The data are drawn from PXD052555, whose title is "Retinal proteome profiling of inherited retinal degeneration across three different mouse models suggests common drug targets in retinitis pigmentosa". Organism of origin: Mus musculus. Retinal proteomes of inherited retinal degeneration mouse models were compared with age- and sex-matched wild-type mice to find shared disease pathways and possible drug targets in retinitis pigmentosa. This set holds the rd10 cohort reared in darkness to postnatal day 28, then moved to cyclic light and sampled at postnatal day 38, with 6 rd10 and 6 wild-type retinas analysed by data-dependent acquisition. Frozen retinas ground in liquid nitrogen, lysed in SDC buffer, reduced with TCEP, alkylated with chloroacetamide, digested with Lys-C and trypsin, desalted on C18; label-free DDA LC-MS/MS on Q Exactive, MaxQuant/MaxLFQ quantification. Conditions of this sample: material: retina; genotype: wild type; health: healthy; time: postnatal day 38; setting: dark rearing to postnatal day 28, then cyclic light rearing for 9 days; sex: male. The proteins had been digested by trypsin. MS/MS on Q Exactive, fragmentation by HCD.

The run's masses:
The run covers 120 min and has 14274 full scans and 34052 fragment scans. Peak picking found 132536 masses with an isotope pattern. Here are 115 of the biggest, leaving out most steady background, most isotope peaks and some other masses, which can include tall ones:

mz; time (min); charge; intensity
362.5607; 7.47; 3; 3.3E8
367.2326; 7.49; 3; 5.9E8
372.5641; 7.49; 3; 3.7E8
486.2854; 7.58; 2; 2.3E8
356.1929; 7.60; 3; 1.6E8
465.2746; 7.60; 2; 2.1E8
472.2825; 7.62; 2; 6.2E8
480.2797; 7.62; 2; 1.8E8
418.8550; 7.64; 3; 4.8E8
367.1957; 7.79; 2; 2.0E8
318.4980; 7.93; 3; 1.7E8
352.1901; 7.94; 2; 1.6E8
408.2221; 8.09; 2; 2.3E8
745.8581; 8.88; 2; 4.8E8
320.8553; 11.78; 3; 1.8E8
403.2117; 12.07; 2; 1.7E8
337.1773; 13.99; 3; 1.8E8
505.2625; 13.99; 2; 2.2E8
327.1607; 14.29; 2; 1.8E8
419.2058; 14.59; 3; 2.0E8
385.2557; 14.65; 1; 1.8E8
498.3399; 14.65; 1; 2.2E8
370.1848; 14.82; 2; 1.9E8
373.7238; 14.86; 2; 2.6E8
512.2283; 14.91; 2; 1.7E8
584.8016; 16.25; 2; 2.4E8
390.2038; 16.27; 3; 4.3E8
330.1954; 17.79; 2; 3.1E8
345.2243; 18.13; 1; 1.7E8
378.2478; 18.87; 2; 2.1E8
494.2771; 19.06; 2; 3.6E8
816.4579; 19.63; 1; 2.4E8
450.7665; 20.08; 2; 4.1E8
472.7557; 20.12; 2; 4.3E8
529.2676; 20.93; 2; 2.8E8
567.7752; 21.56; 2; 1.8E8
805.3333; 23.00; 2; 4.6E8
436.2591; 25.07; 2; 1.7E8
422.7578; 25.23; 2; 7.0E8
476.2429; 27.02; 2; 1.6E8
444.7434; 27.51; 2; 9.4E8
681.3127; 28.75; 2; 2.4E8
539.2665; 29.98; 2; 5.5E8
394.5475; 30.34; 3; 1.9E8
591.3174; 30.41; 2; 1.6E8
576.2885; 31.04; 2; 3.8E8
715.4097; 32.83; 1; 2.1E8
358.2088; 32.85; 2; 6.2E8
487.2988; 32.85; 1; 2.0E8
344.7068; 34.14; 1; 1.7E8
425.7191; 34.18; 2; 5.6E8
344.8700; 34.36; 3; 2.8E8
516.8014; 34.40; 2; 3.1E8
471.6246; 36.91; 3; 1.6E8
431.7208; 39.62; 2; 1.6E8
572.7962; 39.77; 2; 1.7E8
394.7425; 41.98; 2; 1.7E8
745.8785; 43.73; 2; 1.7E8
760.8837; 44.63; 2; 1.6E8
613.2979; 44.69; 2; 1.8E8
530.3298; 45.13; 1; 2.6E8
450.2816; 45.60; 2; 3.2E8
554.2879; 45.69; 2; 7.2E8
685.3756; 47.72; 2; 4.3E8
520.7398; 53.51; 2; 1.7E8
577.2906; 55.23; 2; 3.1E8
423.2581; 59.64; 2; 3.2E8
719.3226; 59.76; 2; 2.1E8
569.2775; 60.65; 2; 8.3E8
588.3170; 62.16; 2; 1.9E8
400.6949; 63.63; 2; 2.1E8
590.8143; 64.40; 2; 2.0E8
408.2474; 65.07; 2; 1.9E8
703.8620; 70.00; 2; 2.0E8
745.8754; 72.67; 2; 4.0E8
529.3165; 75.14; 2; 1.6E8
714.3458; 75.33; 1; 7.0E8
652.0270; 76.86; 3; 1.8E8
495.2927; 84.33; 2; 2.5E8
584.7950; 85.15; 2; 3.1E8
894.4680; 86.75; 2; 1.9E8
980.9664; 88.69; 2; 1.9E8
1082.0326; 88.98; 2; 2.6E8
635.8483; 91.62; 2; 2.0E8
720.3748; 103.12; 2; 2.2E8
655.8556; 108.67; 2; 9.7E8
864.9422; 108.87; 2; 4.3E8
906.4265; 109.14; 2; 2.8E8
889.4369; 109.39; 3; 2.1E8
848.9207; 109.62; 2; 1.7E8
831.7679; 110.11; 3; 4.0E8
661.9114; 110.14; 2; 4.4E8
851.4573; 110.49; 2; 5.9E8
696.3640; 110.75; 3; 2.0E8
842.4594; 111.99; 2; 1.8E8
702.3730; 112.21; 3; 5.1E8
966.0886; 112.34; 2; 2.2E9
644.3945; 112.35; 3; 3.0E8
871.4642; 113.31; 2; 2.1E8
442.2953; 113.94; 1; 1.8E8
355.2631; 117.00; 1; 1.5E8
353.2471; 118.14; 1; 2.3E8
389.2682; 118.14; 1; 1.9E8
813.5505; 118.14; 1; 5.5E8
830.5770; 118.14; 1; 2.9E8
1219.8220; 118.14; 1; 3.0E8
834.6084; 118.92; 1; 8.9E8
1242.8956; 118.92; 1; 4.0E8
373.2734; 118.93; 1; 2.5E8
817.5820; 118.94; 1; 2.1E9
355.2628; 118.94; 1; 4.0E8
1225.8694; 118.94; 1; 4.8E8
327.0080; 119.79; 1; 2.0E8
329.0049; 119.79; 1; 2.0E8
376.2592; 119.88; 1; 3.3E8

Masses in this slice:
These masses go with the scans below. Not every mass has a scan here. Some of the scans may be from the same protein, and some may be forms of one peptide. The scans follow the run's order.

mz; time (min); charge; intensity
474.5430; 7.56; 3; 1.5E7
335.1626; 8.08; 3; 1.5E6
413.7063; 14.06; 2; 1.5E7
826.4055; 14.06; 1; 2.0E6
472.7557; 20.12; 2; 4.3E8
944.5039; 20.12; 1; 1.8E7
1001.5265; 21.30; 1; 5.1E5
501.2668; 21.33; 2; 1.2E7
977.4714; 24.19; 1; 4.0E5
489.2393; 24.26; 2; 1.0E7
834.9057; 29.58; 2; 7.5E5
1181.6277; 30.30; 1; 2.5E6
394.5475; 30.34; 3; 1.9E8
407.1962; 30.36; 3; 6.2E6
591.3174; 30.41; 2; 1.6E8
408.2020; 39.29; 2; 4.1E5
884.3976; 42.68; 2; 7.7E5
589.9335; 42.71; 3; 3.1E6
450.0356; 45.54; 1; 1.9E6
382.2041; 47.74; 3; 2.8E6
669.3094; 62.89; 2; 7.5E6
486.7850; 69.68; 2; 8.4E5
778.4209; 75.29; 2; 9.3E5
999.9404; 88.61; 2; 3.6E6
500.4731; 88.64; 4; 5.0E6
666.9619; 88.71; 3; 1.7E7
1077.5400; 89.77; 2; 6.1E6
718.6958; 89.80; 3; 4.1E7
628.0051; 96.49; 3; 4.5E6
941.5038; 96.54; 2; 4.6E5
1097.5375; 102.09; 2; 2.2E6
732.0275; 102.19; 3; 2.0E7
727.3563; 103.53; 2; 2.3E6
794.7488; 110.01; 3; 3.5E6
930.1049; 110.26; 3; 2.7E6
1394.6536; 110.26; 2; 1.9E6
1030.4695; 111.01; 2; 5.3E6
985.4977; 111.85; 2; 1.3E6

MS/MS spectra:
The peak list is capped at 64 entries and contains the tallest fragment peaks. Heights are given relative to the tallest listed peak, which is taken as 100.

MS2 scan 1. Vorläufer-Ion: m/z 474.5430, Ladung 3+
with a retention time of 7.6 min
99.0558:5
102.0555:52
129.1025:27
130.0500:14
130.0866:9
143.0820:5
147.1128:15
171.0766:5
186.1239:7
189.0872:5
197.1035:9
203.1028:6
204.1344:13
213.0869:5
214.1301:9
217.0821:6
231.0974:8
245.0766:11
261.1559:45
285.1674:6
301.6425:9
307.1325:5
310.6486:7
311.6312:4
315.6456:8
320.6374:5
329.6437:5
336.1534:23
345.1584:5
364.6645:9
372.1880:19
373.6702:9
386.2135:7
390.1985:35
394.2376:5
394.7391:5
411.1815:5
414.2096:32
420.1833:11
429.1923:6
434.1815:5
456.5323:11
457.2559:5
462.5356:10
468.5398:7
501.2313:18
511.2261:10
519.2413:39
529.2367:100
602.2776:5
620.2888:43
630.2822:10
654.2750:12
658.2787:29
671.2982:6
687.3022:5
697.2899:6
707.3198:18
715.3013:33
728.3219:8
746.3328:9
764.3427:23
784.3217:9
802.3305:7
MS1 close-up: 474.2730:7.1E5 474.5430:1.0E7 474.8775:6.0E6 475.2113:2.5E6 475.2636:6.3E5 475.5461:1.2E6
First choice: GRAEDEGSTEEGGK, probability 99%
Fragment matches:
99.0558: b2-NH3²⁺
102.0555: imm E
129.1025: y1-H2O
130.0866: y1-NH3
147.1128: y1
171.0766: ST-H2O internal
186.1239: y2-H2O
189.0872: ST internal
197.1035: b2-NH3
203.1028: TE-CO internal
204.1344: y2
213.0869: TE-H2O internal
214.1301: b2
217.0821: ED-CO internal
231.0974: TE internal
245.0766: ED internal
261.1559: y3
285.1674: b3
301.6425: y6-H2O²⁺
310.6486: y6²⁺
320.6374: b6-H2O²⁺
329.6437: b6²⁺
345.1584: y7-H2O²⁺
372.1880: y4-H2O
373.6702: y8-H2O²⁺
386.2135: a4
390.1985: y4
414.2096: b4
468.5398: p-H2O³⁺
501.2313: y5-H2O
511.2261: b5-H2O
519.2413: y5
529.2367: b5
602.2776: y6-H2O
620.2888: y6
630.2822: a6
658.2787: b6
687.3022: a7
697.2899: b7-H2O
707.3198: y7
715.3013: b7
746.3328: y8-H2O
764.3427: y8
784.3217: b8-H2O
802.3305: b8

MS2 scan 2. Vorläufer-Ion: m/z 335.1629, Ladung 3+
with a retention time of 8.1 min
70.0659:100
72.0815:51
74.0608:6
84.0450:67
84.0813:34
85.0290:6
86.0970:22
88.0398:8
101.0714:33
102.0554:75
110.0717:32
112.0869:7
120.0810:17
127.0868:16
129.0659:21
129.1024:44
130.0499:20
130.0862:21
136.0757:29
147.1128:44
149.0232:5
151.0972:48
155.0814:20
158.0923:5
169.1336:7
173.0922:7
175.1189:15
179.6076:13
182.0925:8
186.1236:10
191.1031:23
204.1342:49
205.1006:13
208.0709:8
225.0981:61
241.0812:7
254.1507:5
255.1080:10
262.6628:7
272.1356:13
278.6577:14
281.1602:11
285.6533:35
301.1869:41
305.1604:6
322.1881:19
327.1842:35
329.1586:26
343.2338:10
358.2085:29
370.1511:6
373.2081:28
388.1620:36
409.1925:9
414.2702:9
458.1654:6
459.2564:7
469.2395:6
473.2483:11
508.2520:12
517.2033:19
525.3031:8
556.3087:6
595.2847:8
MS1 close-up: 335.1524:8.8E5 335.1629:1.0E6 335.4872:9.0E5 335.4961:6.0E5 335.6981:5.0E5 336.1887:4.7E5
First choice: DRHSGEFR, probability 90%
Fragment matches:
84.0450: imm E-H2O
88.0398: a1
102.0554: imm E
110.0717: imm H
112.0869: imm R-NH3
120.0810: imm F
158.0923: y1-NH3
175.1189: y1
205.1006: b3²⁺
255.1080: b2-NH3
272.1356: b2
305.1604: y2-NH3
322.1881: y2
329.1586: p-H2O³⁺
409.1925: b3
508.2520: y4
595.2847: y5
Probable co-eluting peptide: SHYEEGPGK [z=3] - y1 147.1128, y2 204.1342, b2 225.0981, y3 301.1869, y4 358.2085, b3 388.1620, b4 517.2033

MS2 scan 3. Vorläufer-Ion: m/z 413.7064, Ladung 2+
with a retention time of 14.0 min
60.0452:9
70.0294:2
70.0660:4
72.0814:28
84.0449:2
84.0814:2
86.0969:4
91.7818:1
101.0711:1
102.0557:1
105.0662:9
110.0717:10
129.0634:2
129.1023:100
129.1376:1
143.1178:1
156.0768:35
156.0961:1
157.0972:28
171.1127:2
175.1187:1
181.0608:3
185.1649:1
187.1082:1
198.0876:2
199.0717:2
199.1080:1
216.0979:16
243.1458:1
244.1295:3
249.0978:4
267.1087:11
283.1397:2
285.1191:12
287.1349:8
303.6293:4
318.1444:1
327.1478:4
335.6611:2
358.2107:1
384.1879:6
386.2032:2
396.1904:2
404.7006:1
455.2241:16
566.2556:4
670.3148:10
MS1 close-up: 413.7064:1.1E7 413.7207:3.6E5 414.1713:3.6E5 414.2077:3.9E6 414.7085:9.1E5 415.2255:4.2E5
First choice: GVSQAVEH, probability 99%
Fragment matches:
60.0452: imm S
72.0814: imm V
84.0449: imm E-H2O
101.0711: imm Q
102.0557: imm E
110.0717: imm H
129.1023: a2
143.1178: AV-CO internal
156.0768: y1
157.0972: b2
171.1127: AV internal
187.1082: VS internal
198.0876: SQ-H2O internal
216.0979: SQ internal
244.1295: b3
267.1087: y2-H2O
283.1397: y5-H2O²⁺
285.1191: y2
287.1349: SQA internal
327.1478: y6-NH3²⁺
335.6611: y6²⁺
384.1879: y3
386.2032: VSQA internal
404.7006: p-H2O²⁺
455.2241: y4
566.2556: y5-NH3
670.3148: y6

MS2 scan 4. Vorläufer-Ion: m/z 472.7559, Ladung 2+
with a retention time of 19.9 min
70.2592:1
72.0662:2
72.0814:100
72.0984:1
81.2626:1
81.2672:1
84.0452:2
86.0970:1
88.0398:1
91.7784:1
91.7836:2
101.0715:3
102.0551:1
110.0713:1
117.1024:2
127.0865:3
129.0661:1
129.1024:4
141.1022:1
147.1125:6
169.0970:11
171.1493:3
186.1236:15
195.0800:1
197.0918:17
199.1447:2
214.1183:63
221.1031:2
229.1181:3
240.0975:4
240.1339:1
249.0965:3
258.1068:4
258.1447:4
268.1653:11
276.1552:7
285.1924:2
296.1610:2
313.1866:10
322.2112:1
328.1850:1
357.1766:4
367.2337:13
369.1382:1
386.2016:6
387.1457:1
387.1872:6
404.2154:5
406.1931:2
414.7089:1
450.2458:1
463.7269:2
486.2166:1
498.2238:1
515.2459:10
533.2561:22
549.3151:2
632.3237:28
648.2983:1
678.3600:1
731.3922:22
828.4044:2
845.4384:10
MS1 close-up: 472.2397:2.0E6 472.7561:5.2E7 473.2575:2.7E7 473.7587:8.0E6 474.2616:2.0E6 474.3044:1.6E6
First choice: VNVVEQEK, probability 99%
Fragment matches:
72.0814: imm V
84.0452: imm E-H2O
101.0715: imm Q
102.0551: imm E
129.1024: y1-H2O
147.1125: y1
171.1493: VV-CO internal
186.1236: a2
197.0918: b2-NH3
199.1447: VV internal
214.1183: b2
229.1181: VE internal
240.0975: EQ-H2O internal
258.1068: EQ internal
258.1447: y2-H2O
276.1552: y2
285.1924: a3
296.1610: b3-NH3
313.1866: b3
328.1850: VVE internal
357.1766: VEQ internal
386.2016: y3-H2O
387.1872: y3-NH3
404.2154: y3
414.7089: y7-NH3²⁺
486.2166: VEQE internal
515.2459: y4-H2O
533.2561: y4
632.3237: y5
731.3922: y6
828.4044: y7-NH3
845.4384: y7

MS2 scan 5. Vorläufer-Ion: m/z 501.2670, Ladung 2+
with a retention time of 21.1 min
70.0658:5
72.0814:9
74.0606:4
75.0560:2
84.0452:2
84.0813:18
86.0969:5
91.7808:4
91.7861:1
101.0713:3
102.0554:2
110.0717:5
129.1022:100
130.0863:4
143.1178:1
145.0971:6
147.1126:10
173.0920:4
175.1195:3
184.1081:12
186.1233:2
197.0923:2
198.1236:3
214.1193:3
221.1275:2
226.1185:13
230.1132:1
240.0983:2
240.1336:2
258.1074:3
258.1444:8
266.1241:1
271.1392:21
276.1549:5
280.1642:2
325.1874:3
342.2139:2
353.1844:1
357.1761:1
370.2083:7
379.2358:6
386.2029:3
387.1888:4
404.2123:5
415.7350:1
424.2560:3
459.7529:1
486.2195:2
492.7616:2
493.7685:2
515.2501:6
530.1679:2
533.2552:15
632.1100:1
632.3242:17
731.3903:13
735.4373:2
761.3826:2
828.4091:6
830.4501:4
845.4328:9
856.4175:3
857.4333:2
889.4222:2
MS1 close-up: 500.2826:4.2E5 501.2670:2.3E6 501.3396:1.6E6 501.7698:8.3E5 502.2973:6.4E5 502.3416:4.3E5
Relative to scan 4, the neutral mass is about 57.02 Da heavier. Shared peaks include scan 4's y1, y2, y3, y4, y5, y6 and y7. Shifted by that mass: that scan's b2 to 271.1392, b3 to 370.2083.
First choice: (+57.02)-VNVVEQEK, probability 90%
Fragment matches:
72.0814: imm V
84.0452: imm E-H2O
84.0813: imm K-NH3
101.0713: imm Q
102.0554: imm E
129.1022: a1
130.0863: y1-NH3
147.1126: y1
186.1233: NV-CO internal
214.1193: NV internal
230.1132: EQ-CO internal
240.0983: EQ-H2O internal
258.1074: EQ internal
258.1444: y2-H2O
271.1392: b2
276.1549: y2
342.2139: a3
353.1844: b3-NH3
357.1761: VEQ internal
370.2083: b3
386.2029: y3-H2O
387.1888: y3-NH3
404.2123: y3
486.2195: VEQE internal
515.2501: y4-H2O
533.2552: y4
632.3242: y5
731.3903: y6
828.4091: y7-NH3
845.4328: y7

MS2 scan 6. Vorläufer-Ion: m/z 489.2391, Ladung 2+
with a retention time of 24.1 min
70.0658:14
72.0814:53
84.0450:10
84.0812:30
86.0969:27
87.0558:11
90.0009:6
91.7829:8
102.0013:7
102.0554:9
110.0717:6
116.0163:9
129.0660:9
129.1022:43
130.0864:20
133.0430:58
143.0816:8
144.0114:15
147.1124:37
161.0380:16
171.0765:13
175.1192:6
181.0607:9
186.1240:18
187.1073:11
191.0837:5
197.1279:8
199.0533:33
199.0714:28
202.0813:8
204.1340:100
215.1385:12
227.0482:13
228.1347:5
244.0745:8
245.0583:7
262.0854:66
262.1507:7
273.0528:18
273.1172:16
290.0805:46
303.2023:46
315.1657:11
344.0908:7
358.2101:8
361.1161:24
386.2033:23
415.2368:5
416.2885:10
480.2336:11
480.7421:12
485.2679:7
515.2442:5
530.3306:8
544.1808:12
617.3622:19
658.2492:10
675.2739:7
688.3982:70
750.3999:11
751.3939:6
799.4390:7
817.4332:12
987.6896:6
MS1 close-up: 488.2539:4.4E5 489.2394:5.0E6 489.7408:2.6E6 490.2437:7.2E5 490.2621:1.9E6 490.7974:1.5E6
First choice: C(+57.02)EASNIVGK, probability 99%
Fragment matches:
72.0814: imm V
84.0450: imm E-H2O
84.0812: imm K-NH3
86.0969: imm L/I
87.0558: imm N
102.0554: imm E
129.1022: y1-H2O
130.0864: y1-NH3
133.0430: a1
147.1124: y1
186.1240: y2-H2O
187.1073: y2-NH3
202.0813: SN internal
204.1340: y2
228.1347: NI internal
262.0854: a2
273.1172: ASN internal
290.0805: b2
303.2023: y3
315.1657: SNI internal
361.1161: b3
386.2033: ASNI internal
416.2885: y4
480.2336: p-H2O²⁺
530.3306: y5
544.1808: b5-H2O
617.3622: y6
658.2492: b6-NH3
675.2739: b6
688.3982: y7
799.4390: y8-H2O
817.4332: y8

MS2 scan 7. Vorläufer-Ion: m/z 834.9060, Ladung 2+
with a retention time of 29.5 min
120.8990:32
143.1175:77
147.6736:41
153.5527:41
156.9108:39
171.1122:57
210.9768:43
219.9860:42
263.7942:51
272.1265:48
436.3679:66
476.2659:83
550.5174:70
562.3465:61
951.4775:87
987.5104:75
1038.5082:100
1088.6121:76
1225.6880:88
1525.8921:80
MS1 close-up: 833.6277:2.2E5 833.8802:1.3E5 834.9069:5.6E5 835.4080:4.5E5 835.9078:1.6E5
First choice: GLSTTGNSSLNSTSNTK, probability 60%; else something unlisted, probability 40%
Fragment matches:
143.1175: a2
171.1122: b2
951.4775: y9
1038.5082: y10

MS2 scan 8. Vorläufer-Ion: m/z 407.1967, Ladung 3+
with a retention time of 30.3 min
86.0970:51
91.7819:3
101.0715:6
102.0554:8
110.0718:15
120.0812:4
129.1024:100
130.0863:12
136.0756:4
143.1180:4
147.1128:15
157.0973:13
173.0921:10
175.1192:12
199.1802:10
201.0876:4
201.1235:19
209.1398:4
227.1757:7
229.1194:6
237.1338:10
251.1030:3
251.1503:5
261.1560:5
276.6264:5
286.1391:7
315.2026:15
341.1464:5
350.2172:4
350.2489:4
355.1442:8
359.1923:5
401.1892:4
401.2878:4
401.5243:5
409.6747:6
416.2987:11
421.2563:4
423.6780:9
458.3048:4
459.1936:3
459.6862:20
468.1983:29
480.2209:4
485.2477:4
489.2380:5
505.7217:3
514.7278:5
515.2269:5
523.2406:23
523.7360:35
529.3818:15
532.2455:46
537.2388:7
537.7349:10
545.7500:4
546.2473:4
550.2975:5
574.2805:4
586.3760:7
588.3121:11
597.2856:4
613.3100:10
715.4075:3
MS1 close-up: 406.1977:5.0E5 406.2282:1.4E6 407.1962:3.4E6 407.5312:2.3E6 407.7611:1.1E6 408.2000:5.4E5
First choice: none found

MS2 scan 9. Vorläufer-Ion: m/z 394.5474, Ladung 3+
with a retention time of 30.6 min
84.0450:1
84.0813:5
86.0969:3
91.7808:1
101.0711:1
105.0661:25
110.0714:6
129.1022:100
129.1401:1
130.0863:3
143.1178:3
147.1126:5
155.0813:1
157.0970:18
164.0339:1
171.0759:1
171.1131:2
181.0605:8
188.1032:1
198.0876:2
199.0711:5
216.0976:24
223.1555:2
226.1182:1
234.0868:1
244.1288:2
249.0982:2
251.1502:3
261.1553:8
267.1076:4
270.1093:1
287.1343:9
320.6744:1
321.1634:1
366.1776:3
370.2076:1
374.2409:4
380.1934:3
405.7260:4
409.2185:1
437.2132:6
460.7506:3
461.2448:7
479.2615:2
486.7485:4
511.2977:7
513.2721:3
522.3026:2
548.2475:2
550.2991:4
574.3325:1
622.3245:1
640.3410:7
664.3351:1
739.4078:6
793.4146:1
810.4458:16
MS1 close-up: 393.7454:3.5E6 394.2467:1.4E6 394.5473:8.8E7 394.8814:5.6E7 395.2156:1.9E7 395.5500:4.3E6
Compared with scan 3, this peptide measures about 355.22 Da heavier. Recurring here: that scan's b2 and b3. Moved by the same mass, divided by the ion's charge: scan 3's y1 to 511.2977 (y4 here), y2 to 640.3410 (y5 here), y3 to 739.4078 (y6 here), y4 to 810.4458 (y7 here), y6²⁺ to 513.2721 (y9²⁺ here).
First choice: GVSQAVEHINK, probability 99%
Fragment matches:
84.0450: imm E-H2O
84.0813: imm K-NH3
86.0969: imm L/I
101.0711: imm Q
110.0714: imm H
129.1022: a2
130.0863: y1-NH3
143.1178: AV-CO internal
147.1126: y1
157.0970: b2
171.1131: AV internal
188.1032: SQ-CO internal
198.0876: SQ-H2O internal
216.0976: SQ internal
223.1555: HI-CO internal
226.1182: b3-H2O
244.1288: b3
249.0982: EH-H2O internal
251.1502: HI internal
261.1553: y2
267.1076: EH internal
287.1343: SQA internal
320.6744: y5²⁺
366.1776: VEH internal
370.2076: y6²⁺
374.2409: y3
380.1934: EHI internal
405.7260: y7²⁺
437.2132: AVEH internal
460.7506: y8-H2O²⁺
461.2448: b9²⁺
479.2615: VEHI internal
511.2977: y4
513.2721: y9²⁺
622.3245: y5-H2O
640.3410: y5
739.4078: y6
793.4146: y7-NH3
810.4458: y7

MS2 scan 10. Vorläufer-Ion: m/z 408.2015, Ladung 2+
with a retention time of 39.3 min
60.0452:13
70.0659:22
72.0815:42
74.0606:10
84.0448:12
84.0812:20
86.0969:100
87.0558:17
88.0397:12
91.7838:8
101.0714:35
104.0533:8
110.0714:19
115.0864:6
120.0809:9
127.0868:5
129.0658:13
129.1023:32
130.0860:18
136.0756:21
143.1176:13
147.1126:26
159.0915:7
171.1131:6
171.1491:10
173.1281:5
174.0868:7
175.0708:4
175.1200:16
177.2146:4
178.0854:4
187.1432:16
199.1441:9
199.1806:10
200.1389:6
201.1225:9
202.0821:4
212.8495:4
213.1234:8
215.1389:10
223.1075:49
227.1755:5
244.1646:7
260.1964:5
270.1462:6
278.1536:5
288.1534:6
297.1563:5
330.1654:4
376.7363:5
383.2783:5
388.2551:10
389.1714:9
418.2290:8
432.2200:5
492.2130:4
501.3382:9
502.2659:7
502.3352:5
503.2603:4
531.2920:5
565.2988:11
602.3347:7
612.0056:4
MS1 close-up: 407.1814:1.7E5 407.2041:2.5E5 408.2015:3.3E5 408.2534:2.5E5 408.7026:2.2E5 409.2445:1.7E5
First choice: not identified

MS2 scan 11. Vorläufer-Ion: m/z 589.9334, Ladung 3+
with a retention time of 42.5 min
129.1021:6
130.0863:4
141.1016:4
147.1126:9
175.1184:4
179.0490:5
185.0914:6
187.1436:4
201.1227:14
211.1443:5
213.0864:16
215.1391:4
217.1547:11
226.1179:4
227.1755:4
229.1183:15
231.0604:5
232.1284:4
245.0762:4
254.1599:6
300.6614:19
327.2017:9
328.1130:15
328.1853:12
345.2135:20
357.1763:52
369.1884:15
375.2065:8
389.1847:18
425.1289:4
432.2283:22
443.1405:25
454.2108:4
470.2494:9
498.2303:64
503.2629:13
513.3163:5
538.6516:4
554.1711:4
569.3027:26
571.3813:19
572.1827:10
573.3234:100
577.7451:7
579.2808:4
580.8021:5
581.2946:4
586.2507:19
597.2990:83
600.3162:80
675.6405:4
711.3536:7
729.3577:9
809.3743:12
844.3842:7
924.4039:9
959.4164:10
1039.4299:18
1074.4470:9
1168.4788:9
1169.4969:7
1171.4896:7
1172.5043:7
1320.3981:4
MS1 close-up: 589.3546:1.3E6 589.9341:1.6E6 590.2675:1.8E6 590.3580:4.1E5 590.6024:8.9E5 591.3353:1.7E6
First choice: RPDEVPDDDEPAGPMK, probability 99%
Fragment matches:
129.1021: y1-H2O
130.0863: y1-NH3
147.1126: y1
185.0914: PD-CO internal
201.1227: EV-CO internal
213.0864: PD internal
226.1179: PAG internal
229.1183: EV internal
231.0604: DD internal
245.0762: DE internal
254.1599: b2
300.6614: y6²⁺
328.1130: PDD internal
369.1884: b3
375.2065: y3
432.2283: y4
443.1405: PDDD internal
454.2108: PAGPM internal
498.2303: b4
503.2629: y5
569.3027: a5
572.1827: PDDDE internal
579.2808: b5-H2O
586.2507: y11²⁺
597.2990: b5
600.3162: y6
711.3536: y7-H2O
729.3577: y7
809.3743: b7
844.3842: y8
924.4039: b8
959.4164: y9
1039.4299: b9
1074.4470: y10
1168.4788: b10
1171.4896: y11

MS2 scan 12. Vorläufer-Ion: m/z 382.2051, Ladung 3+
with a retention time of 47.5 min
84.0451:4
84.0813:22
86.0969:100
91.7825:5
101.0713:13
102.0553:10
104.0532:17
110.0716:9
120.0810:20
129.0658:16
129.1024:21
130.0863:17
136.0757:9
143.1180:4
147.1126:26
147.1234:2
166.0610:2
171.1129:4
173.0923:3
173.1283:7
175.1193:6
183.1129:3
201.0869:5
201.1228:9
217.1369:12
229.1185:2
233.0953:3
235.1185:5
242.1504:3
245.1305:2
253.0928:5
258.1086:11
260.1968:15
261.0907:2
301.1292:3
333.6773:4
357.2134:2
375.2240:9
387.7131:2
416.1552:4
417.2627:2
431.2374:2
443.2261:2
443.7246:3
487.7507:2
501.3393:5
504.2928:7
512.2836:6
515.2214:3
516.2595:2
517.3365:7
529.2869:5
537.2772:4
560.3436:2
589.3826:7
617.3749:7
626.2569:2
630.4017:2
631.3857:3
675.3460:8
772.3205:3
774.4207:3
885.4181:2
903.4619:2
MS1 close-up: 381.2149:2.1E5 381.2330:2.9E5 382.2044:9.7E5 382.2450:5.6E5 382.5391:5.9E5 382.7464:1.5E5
First choice: IGAEVYHN(+0.98)LK, probability 99%
Fragment matches:
84.0451: imm E-H2O
84.0813: imm K-NH3
86.0969: imm L/I
101.0713: GA-CO internal
102.0553: imm E
110.0716: imm H
129.0658: GA internal
129.1024: y1-H2O
130.0863: y1-NH3
136.0757: imm Y
143.1180: a2
147.1126: y1
171.1129: b2
173.0923: AE-CO internal
201.0869: AE internal
201.1228: EV-CO internal
229.1185: EV internal
242.1504: b3
253.0928: HN(+0.98) internal
258.1086: GAE internal
260.1968: y2
301.1292: YH internal
357.2134: y3-H2O
375.2240: y3
387.7131: y6²⁺
416.1552: YHN(+0.98) internal
443.2261: y7-H2O²⁺
487.7507: y8²⁺
512.2836: y4
515.2214: VYHN(+0.98) internal
516.2595: y9²⁺
675.3460: y5
774.4207: y6
885.4181: b8
903.4619: y7

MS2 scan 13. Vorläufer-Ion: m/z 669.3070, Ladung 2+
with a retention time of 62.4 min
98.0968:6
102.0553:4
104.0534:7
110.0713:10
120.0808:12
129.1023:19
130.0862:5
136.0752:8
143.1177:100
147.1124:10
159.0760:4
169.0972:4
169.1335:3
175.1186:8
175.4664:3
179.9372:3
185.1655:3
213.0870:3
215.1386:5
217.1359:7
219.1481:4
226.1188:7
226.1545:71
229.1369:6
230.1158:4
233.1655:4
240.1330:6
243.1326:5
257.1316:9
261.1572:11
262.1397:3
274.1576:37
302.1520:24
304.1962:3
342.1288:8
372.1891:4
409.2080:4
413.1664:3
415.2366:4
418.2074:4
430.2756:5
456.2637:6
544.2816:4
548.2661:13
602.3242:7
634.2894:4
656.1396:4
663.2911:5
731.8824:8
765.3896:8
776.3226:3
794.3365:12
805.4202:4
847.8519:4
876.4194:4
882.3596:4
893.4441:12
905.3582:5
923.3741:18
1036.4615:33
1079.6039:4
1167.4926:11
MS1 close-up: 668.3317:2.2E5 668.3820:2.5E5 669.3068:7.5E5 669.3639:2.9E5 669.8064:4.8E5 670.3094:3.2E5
First choice: (+57.02)-LMIEMDGTENK, probability 85%; else something unlisted, probability 15%
Fragment matches:
102.0553: imm E
104.0534: imm M
129.1023: y1-H2O
130.0862: y1-NH3
143.1177: a1
147.1124: y1
159.0760: GT internal
215.1386: IE-CO internal
243.1326: IE internal
261.1572: y2
274.1576: a2
302.1520: b2
372.1891: y3-H2O
415.2366: b3
544.2816: b4
548.2661: y5
663.2911: y6
776.3226: y7-H2O
794.3365: y7
905.3582: y8-H2O
923.3741: y8
1036.4615: y9
1167.4926: y10

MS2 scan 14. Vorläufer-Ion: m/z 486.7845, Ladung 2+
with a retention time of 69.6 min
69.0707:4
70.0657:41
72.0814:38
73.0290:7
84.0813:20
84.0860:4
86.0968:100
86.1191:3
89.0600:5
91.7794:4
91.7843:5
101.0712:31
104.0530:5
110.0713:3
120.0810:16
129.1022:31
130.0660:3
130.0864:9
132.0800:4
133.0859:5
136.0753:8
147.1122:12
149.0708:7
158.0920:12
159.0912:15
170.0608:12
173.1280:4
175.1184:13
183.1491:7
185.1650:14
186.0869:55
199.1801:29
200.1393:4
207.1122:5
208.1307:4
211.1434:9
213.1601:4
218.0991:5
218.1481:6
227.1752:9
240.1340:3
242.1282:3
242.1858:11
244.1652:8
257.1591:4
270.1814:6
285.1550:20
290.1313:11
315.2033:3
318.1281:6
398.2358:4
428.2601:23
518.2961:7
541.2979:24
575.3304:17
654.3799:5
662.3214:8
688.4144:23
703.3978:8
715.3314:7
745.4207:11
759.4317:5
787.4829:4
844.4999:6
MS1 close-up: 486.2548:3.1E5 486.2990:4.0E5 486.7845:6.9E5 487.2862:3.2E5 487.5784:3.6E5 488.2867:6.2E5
First choice: (+57.02)-AGVIFPVGR, probability 85%; else something unlisted, probability 15%
Fragment matches:
70.0657: imm P
72.0814: imm V
86.0968: imm L/I
101.0712: a1
120.0810: imm F
158.0920: a2
175.1184: y1
185.1650: VI-CO internal
186.0869: b2
213.1601: VI internal
257.1591: a3
270.1814: GVI internal
285.1550: b3
398.2358: b4
428.2601: y4
575.3304: y5
688.4144: y6
787.4829: y7
844.4999: y8

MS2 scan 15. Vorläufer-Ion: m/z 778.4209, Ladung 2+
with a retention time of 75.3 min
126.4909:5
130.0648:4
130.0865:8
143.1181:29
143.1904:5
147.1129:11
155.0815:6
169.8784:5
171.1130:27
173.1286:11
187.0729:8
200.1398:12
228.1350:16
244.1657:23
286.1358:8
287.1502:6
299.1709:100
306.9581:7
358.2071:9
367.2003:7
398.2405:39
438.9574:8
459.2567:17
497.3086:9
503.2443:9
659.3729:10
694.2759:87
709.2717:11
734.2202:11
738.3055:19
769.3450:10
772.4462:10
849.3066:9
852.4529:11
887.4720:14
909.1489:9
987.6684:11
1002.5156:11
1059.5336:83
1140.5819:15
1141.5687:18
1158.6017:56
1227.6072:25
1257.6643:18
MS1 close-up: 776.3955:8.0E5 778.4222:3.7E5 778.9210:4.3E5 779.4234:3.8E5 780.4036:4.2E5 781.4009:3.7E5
First choice: GIQVVGDDLTVTNPK, probability 99%
Fragment matches:
130.0865: y1-NH3
143.1181: a2
147.1129: y1
171.1130: b2
200.1398: QV-CO internal
228.1350: QV internal
244.1657: y2
299.1709: b3
358.2071: y3
398.2405: b4
459.2567: y4
497.3086: b5
659.3729: y6
1002.5156: y9
1059.5336: y10
1140.5819: y11-H2O
1141.5687: y11-NH3
1158.6017: y11
1257.6643: y12

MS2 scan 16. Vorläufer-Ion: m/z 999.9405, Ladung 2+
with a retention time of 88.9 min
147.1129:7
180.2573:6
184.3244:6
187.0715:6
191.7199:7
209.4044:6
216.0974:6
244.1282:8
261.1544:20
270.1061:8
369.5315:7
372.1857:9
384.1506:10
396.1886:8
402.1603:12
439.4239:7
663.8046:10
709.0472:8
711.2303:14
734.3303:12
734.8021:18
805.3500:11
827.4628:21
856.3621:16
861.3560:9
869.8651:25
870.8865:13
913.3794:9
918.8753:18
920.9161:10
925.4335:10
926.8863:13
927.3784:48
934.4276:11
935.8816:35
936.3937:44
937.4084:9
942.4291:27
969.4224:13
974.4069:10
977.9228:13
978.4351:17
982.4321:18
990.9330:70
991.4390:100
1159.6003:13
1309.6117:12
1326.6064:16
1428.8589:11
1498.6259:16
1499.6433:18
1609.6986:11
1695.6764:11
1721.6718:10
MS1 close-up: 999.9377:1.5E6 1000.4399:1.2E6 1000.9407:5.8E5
First choice: DATNVGDEGGFAPNILENK with a calcium ion in place of two protons (+37.947 Da); the site is not settled, probability 90%
Fragment matches:
147.1129: y1
187.0715: b2
216.0974: TN internal
244.1282: y2-NH3
261.1544: y2
270.1061: b3-H2O
372.1857: y3-H2O
384.1506: b4-H2O
402.1603: b4
663.8046: y12²⁺
827.4628: y7
942.4291: y18²⁺
990.9330: p-H2O²⁺
991.4390: p-NH3²⁺
1159.6003: y11
1326.6064: y12
1498.6259: y14
1609.6986: b16
1721.6718: b17-NH3

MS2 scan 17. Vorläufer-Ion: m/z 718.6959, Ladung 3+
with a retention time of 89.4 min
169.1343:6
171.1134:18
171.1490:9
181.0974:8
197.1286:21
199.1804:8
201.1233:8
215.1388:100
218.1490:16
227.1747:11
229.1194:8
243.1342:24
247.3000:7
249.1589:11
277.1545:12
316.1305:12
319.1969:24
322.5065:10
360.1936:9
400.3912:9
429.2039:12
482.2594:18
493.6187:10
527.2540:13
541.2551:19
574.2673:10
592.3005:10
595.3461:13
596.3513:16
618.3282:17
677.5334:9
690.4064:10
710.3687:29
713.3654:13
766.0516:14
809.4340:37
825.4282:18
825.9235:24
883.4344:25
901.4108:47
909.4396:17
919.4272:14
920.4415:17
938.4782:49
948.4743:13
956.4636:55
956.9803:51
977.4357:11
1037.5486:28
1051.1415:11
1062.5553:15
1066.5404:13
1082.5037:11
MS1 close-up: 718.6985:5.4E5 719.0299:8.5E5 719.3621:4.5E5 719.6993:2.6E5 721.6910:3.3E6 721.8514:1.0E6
First choice: EIFDSRGNPTVEVDLYTAK, probability 99%
Fragment matches:
201.1233: y2-NH3
215.1388: a2
218.1490: y2
229.1194: VE internal
243.1342: b2
249.1589: LY-CO internal
277.1545: LY internal
319.1969: y3
482.2594: y4
595.3461: y5
618.3282: y11²⁺
710.3687: y6
809.4340: y7
825.4282: y15²⁺
825.9235: y15²⁺ isotope
901.4108: b8-H2O
909.4396: b16-H2O²⁺
919.4272: b8
938.4782: y8
956.4636: y17²⁺
1037.5486: y9

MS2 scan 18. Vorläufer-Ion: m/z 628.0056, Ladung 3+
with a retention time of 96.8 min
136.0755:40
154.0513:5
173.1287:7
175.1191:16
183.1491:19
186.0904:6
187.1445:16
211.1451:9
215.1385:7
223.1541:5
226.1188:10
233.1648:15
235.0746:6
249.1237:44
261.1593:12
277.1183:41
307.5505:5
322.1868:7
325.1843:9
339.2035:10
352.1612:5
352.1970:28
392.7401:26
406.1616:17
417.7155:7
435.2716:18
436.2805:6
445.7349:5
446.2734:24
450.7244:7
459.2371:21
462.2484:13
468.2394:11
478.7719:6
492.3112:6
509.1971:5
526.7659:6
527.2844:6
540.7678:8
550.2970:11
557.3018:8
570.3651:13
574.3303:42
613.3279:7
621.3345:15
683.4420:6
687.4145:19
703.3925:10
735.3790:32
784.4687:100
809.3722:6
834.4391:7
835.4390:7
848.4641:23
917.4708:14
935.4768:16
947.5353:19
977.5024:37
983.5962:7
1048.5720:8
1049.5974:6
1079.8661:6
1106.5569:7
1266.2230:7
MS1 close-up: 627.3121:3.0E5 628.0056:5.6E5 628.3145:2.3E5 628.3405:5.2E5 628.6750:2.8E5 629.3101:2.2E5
First choice: PQVHIQMTYPLQGLTR, probability 99%
Fragment matches:
136.0755: imm Y
175.1191: y1
183.1491: PL-CO internal
187.1445: LT-CO internal
211.1451: PL internal
215.1385: LT internal
226.1188: b2
325.1843: b3
339.2035: PLQ internal
352.1970: b6²⁺
392.7401: y7²⁺
417.7155: b7²⁺
446.2734: y4
459.2371: b8-H2O²⁺
462.2484: b4
468.2394: b8²⁺
540.7678: b9-H2O²⁺
557.3018: y5-NH3
574.3303: y5
687.4145: y6
703.3925: b6
784.4687: y7
834.4391: b7
835.4390: b7 isotope
917.4708: b8-H2O
935.4768: b8
947.5353: y8
1048.5720: y9

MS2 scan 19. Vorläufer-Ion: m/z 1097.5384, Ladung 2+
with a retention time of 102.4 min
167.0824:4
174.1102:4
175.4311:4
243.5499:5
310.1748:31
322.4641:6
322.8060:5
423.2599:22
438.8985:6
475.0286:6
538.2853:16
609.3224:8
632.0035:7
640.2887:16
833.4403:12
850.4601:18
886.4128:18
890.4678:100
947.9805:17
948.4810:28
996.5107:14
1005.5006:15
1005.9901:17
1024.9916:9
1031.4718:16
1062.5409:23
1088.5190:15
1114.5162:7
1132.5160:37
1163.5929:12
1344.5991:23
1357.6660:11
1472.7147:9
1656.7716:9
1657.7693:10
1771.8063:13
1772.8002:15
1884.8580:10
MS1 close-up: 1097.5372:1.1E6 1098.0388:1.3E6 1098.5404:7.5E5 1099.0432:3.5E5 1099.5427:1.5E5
First choice: SPDDPSRYITPDQLADLYK, probability 99%
Fragment matches:
167.0824: b2-H2O
310.1748: y2
423.2599: y3
538.2853: y4
609.3224: y5
640.2887: PDQLAD internal
833.4403: y7-NH3
850.4601: y7
886.4128: b16²⁺
890.4678: y15²⁺
947.9805: y16²⁺
948.4810: y8-NH3
1005.5006: y17²⁺
1031.4718: b9
1062.5409: y9
1088.5190: p-H2O²⁺
1114.5162: b10-H2O
1132.5160: b10
1163.5929: y10
1344.5991: b12
1656.7716: b15
1657.7693: b15 isotope
1771.8063: b16
1772.8002: b16 isotope

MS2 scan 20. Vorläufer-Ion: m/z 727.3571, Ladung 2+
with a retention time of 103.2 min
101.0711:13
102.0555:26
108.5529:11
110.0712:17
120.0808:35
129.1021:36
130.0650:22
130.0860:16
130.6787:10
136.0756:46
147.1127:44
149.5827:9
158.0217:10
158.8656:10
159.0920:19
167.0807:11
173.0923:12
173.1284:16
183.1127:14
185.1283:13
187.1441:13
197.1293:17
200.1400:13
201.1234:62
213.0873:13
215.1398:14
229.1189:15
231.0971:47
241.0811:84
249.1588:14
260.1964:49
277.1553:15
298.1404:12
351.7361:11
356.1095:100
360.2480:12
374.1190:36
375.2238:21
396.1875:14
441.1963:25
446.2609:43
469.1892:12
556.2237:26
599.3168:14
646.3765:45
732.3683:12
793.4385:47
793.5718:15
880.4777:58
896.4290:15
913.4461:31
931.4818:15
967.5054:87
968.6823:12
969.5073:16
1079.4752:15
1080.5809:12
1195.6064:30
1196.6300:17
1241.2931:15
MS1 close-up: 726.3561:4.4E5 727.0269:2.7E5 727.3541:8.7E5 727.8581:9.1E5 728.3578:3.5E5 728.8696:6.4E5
First choice: EEDLSSFSIADLK, probability 99%
Fragment matches:
102.0555: a1
120.0808: imm F
129.1021: y1-H2O
130.0860: y1-NH3
147.1127: y1
173.1284: LS-CO internal
183.1127: LS-H2O internal
185.1283: IA internal
201.1234: LS internal
229.1189: DL internal
231.0971: a2
241.0811: b2-H2O
260.1964: y2
356.1095: b3-H2O
374.1190: b3
375.2238: y3
446.2609: y4
469.1892: b4-H2O
556.2237: b5-H2O
646.3765: y6
793.4385: y7
880.4777: y8
967.5054: y9
1080.5809: y10

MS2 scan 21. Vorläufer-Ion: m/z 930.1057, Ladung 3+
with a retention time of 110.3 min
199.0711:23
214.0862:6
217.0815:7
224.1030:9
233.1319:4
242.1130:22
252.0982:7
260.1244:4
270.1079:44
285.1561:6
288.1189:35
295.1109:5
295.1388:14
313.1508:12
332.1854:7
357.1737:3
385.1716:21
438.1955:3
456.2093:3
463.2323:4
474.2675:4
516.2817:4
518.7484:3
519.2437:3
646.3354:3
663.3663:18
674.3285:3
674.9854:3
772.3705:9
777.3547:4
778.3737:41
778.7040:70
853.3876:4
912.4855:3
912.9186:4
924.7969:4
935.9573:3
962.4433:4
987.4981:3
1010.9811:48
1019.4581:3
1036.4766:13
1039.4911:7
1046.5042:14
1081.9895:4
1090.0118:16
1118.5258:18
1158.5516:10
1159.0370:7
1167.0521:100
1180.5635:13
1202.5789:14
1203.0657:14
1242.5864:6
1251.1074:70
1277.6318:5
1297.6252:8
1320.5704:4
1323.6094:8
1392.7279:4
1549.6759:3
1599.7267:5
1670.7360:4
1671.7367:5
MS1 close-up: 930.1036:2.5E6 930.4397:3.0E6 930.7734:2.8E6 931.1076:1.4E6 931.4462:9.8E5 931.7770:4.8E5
First choice: (+42.01)-SSAPAPGSAPVC(+57.02)LTLWDEEDFQGRR, probability 99%
Fragment matches:
199.0711: b2-H2O
217.0815: b2
224.1030: PGS-H2O internal
242.1130: PGS internal
260.1244: a3
270.1079: b3-H2O
288.1189: b3
313.1508: APGS internal
332.1854: y5²⁺
357.1737: a4
385.1716: b4
438.1955: b5-H2O
456.2093: b5
518.7484: y8²⁺
646.3354: y5-NH3
663.3663: y5
912.9186: y14²⁺
962.4433: y15²⁺
1010.9811: y16²⁺
1019.4581: y8-NH3
1036.4766: y8
1046.5042: y17²⁺
1090.0118: y18²⁺
1118.5258: y19²⁺
1158.5516: y20-NH3²⁺
1167.0521: y20²⁺
1202.5789: y21²⁺
1242.5864: y22-NH3²⁺
1251.1074: y22²⁺
1277.6318: y23-H2O²⁺
1320.5704: y10-NH3

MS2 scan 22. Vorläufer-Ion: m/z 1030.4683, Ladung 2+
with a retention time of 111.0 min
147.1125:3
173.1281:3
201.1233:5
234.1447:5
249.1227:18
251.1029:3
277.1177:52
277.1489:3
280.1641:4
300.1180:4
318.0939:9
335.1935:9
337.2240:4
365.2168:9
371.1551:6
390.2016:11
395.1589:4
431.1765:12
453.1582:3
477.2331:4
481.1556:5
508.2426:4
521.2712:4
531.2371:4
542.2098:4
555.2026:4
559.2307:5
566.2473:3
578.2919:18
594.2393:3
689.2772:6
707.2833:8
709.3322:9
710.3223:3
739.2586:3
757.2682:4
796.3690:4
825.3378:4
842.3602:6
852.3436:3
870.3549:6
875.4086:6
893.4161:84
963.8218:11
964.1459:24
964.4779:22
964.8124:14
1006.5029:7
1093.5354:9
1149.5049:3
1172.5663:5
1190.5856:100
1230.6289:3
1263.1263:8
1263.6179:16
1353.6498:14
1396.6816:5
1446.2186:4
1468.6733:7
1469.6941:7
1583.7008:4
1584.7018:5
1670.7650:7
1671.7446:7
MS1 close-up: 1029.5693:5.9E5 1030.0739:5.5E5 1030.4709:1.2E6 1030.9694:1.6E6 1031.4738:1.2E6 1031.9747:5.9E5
First choice: FELSDDYPSLPSMGWTSK, probability 99%
Fragment matches:
147.1125: y1
173.1281: LS-CO internal
201.1233: LS internal
234.1447: y2
249.1227: a2
277.1177: b2
318.0939: SDD internal
335.1935: y3
390.2016: b3
431.1765: LSDD internal
477.2331: b4
481.1556: SDDY internal
521.2712: y4
559.2307: PSMGW internal
578.2919: y5
689.2772: b6-H2O
707.2833: b6
709.3322: y6
796.3690: y7
842.3602: a7
852.3436: b7-H2O
870.3549: b7
875.4086: y8-H2O
893.4161: y8
1006.5029: y9
1093.5354: y10
1149.5049: b10-H2O
1172.5663: y11-H2O
1190.5856: y11
1353.6498: y12
1468.6733: y13
1583.7008: y14
1584.7018: y14 isotope

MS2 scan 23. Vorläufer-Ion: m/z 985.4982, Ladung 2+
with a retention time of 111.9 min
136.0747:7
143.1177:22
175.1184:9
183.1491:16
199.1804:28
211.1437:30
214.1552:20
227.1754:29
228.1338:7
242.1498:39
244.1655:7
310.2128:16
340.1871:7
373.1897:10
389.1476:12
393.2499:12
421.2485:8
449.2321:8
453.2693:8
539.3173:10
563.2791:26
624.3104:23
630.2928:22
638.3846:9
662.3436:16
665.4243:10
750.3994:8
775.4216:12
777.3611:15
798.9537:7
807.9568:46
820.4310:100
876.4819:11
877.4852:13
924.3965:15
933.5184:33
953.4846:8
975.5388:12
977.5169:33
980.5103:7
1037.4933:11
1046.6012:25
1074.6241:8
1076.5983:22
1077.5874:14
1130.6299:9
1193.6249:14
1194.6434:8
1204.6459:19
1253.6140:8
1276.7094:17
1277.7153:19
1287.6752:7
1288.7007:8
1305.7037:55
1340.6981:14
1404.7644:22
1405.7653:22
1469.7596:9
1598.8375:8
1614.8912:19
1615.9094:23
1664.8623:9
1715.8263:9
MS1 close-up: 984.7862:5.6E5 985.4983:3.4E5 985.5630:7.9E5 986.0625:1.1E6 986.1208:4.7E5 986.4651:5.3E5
First choice: (+57.02)-LAMQEFM(+15.99)ILPVGASSFR, probability 70%; else something unlisted, probability 30%
Fragment matches:
143.1177: a1
175.1184: y1
214.1552: a2
228.1338: VGA internal
242.1498: b2
310.2128: LPV internal
373.1897: b3
389.1476: MQE internal
624.3104: y6
630.2928: b5
662.3436: y12-NH3²⁺
777.3611: b6
820.4310: y8
924.3965: b7
933.5184: y9
1037.4933: b8
1046.6012: y10
1193.6249: y11
1276.7094: y12-CH4SO
1277.7153: y12-CH4SO isotope
1340.6981: y12
1469.7596: y13

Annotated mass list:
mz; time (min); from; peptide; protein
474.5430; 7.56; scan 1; GRAEDEGSTEEGGK; Tceal5
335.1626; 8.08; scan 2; DRHSGEFR; Cryba2
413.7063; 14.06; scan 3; GVSQAVEH; Eno1
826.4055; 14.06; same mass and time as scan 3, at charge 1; GVSQAVEH; Eno1
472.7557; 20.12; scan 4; VNVVEQEK; Eno1
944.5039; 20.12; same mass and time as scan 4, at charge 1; VNVVEQEK; Eno1
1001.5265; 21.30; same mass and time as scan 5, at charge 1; (+57.02)-VNVVEQEK; Eno1
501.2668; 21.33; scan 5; (+57.02)-VNVVEQEK; Eno1
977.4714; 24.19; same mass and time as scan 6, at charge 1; C(+57.02)EASNIVGK; Cadm1
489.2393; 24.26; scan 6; C(+57.02)EASNIVGK; Cadm1
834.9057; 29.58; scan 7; GLSTTGNSSLNSTSNTK (uncertain); Zfr, if the peptide is right
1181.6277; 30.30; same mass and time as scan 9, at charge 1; GVSQAVEHINK; Eno1
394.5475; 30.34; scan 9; GVSQAVEHINK; Eno1
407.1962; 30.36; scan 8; unassigned; -
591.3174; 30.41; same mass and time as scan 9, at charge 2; GVSQAVEHINK; Eno1
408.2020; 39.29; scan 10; unassigned; -
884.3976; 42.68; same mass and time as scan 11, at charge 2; RPDEVPDDDEPAGPMK; Nptn
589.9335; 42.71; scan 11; RPDEVPDDDEPAGPMK; Nptn
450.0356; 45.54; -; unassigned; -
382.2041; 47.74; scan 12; IGAEVYHN(+0.98)LK; Eno1
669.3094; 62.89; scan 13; (+57.02)-LMIEMDGTENK; Eno1
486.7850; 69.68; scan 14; (+57.02)-AGVIFPVGR; Macroh2a1 (or a close relative)
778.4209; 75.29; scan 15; GIQVVGDDLTVTNPK; Eno1
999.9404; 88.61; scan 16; DATNVGDEGGFAPNILENK, carrying a calcium ion in place of two protons (+37.947 Da) at an undetermined site; Eno1
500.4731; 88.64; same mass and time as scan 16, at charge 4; DATNVGDEGGFAPNILENK, carrying a calcium ion in place of two protons (+37.947 Da) at an undetermined site; Eno1
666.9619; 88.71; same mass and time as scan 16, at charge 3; DATNVGDEGGFAPNILENK plus a calcium ion in place of two protons (+37.947 Da), site not determined; Eno1
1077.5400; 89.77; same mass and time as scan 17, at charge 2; EIFDSRGNPTVEVDLYTAK; Eno1
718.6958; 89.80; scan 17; EIFDSRGNPTVEVDLYTAK; Eno1
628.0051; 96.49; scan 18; PQVHIQMTYPLQGLTR; Cadm1
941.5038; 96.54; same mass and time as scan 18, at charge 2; PQVHIQMTYPLQGLTR; Cadm1
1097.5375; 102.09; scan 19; SPDDPSRYITPDQLADLYK; Eno1
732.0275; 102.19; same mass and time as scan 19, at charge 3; SPDDPSRYITPDQLADLYK; Eno1
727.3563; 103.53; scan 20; EEDLSSFSIADLK; Lta4h
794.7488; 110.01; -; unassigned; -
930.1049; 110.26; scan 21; (+42.01)-SSAPAPGSAPVC(+57.02)LTLWDEEDFQGRR; Cryba2
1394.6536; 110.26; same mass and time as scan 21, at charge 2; (+42.01)-SSAPAPGSAPVC(+57.02)LTLWDEEDFQGRR; Cryba2
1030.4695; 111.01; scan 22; FELSDDYPSLPSMGWTSK; Cryba2
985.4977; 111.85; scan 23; (+57.02)-LAMQEFM(+15.99)ILPVGASSFR (uncertain); Eno1, if the peptide is right

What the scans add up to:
- Scans 2, 21 and 22: 3 peptides of Beta-crystallin A2 (Cryba2, Q9JJV1). These scans cover residues 2-26, 121-138 and 168-175 of its 197 residues.
- Scans 3, 4, 5, 9, 12, 13, 15, 16, 17 and 19: 9 peptides of Alpha-enolase (Eno1, P17182). These scans cover residues 10-28, 61-71, 82-89, 93-103, 184-193, 203-221, 263-281 and 312-326 of its 434 residues. Scan 23 may belong here too.
- Scans 6 and 18: 2 peptides of Cell adhesion molecule 1 (Cadm1, Q8R5M8). These scans cover residues 246-261 and 316-324 of its 456 residues.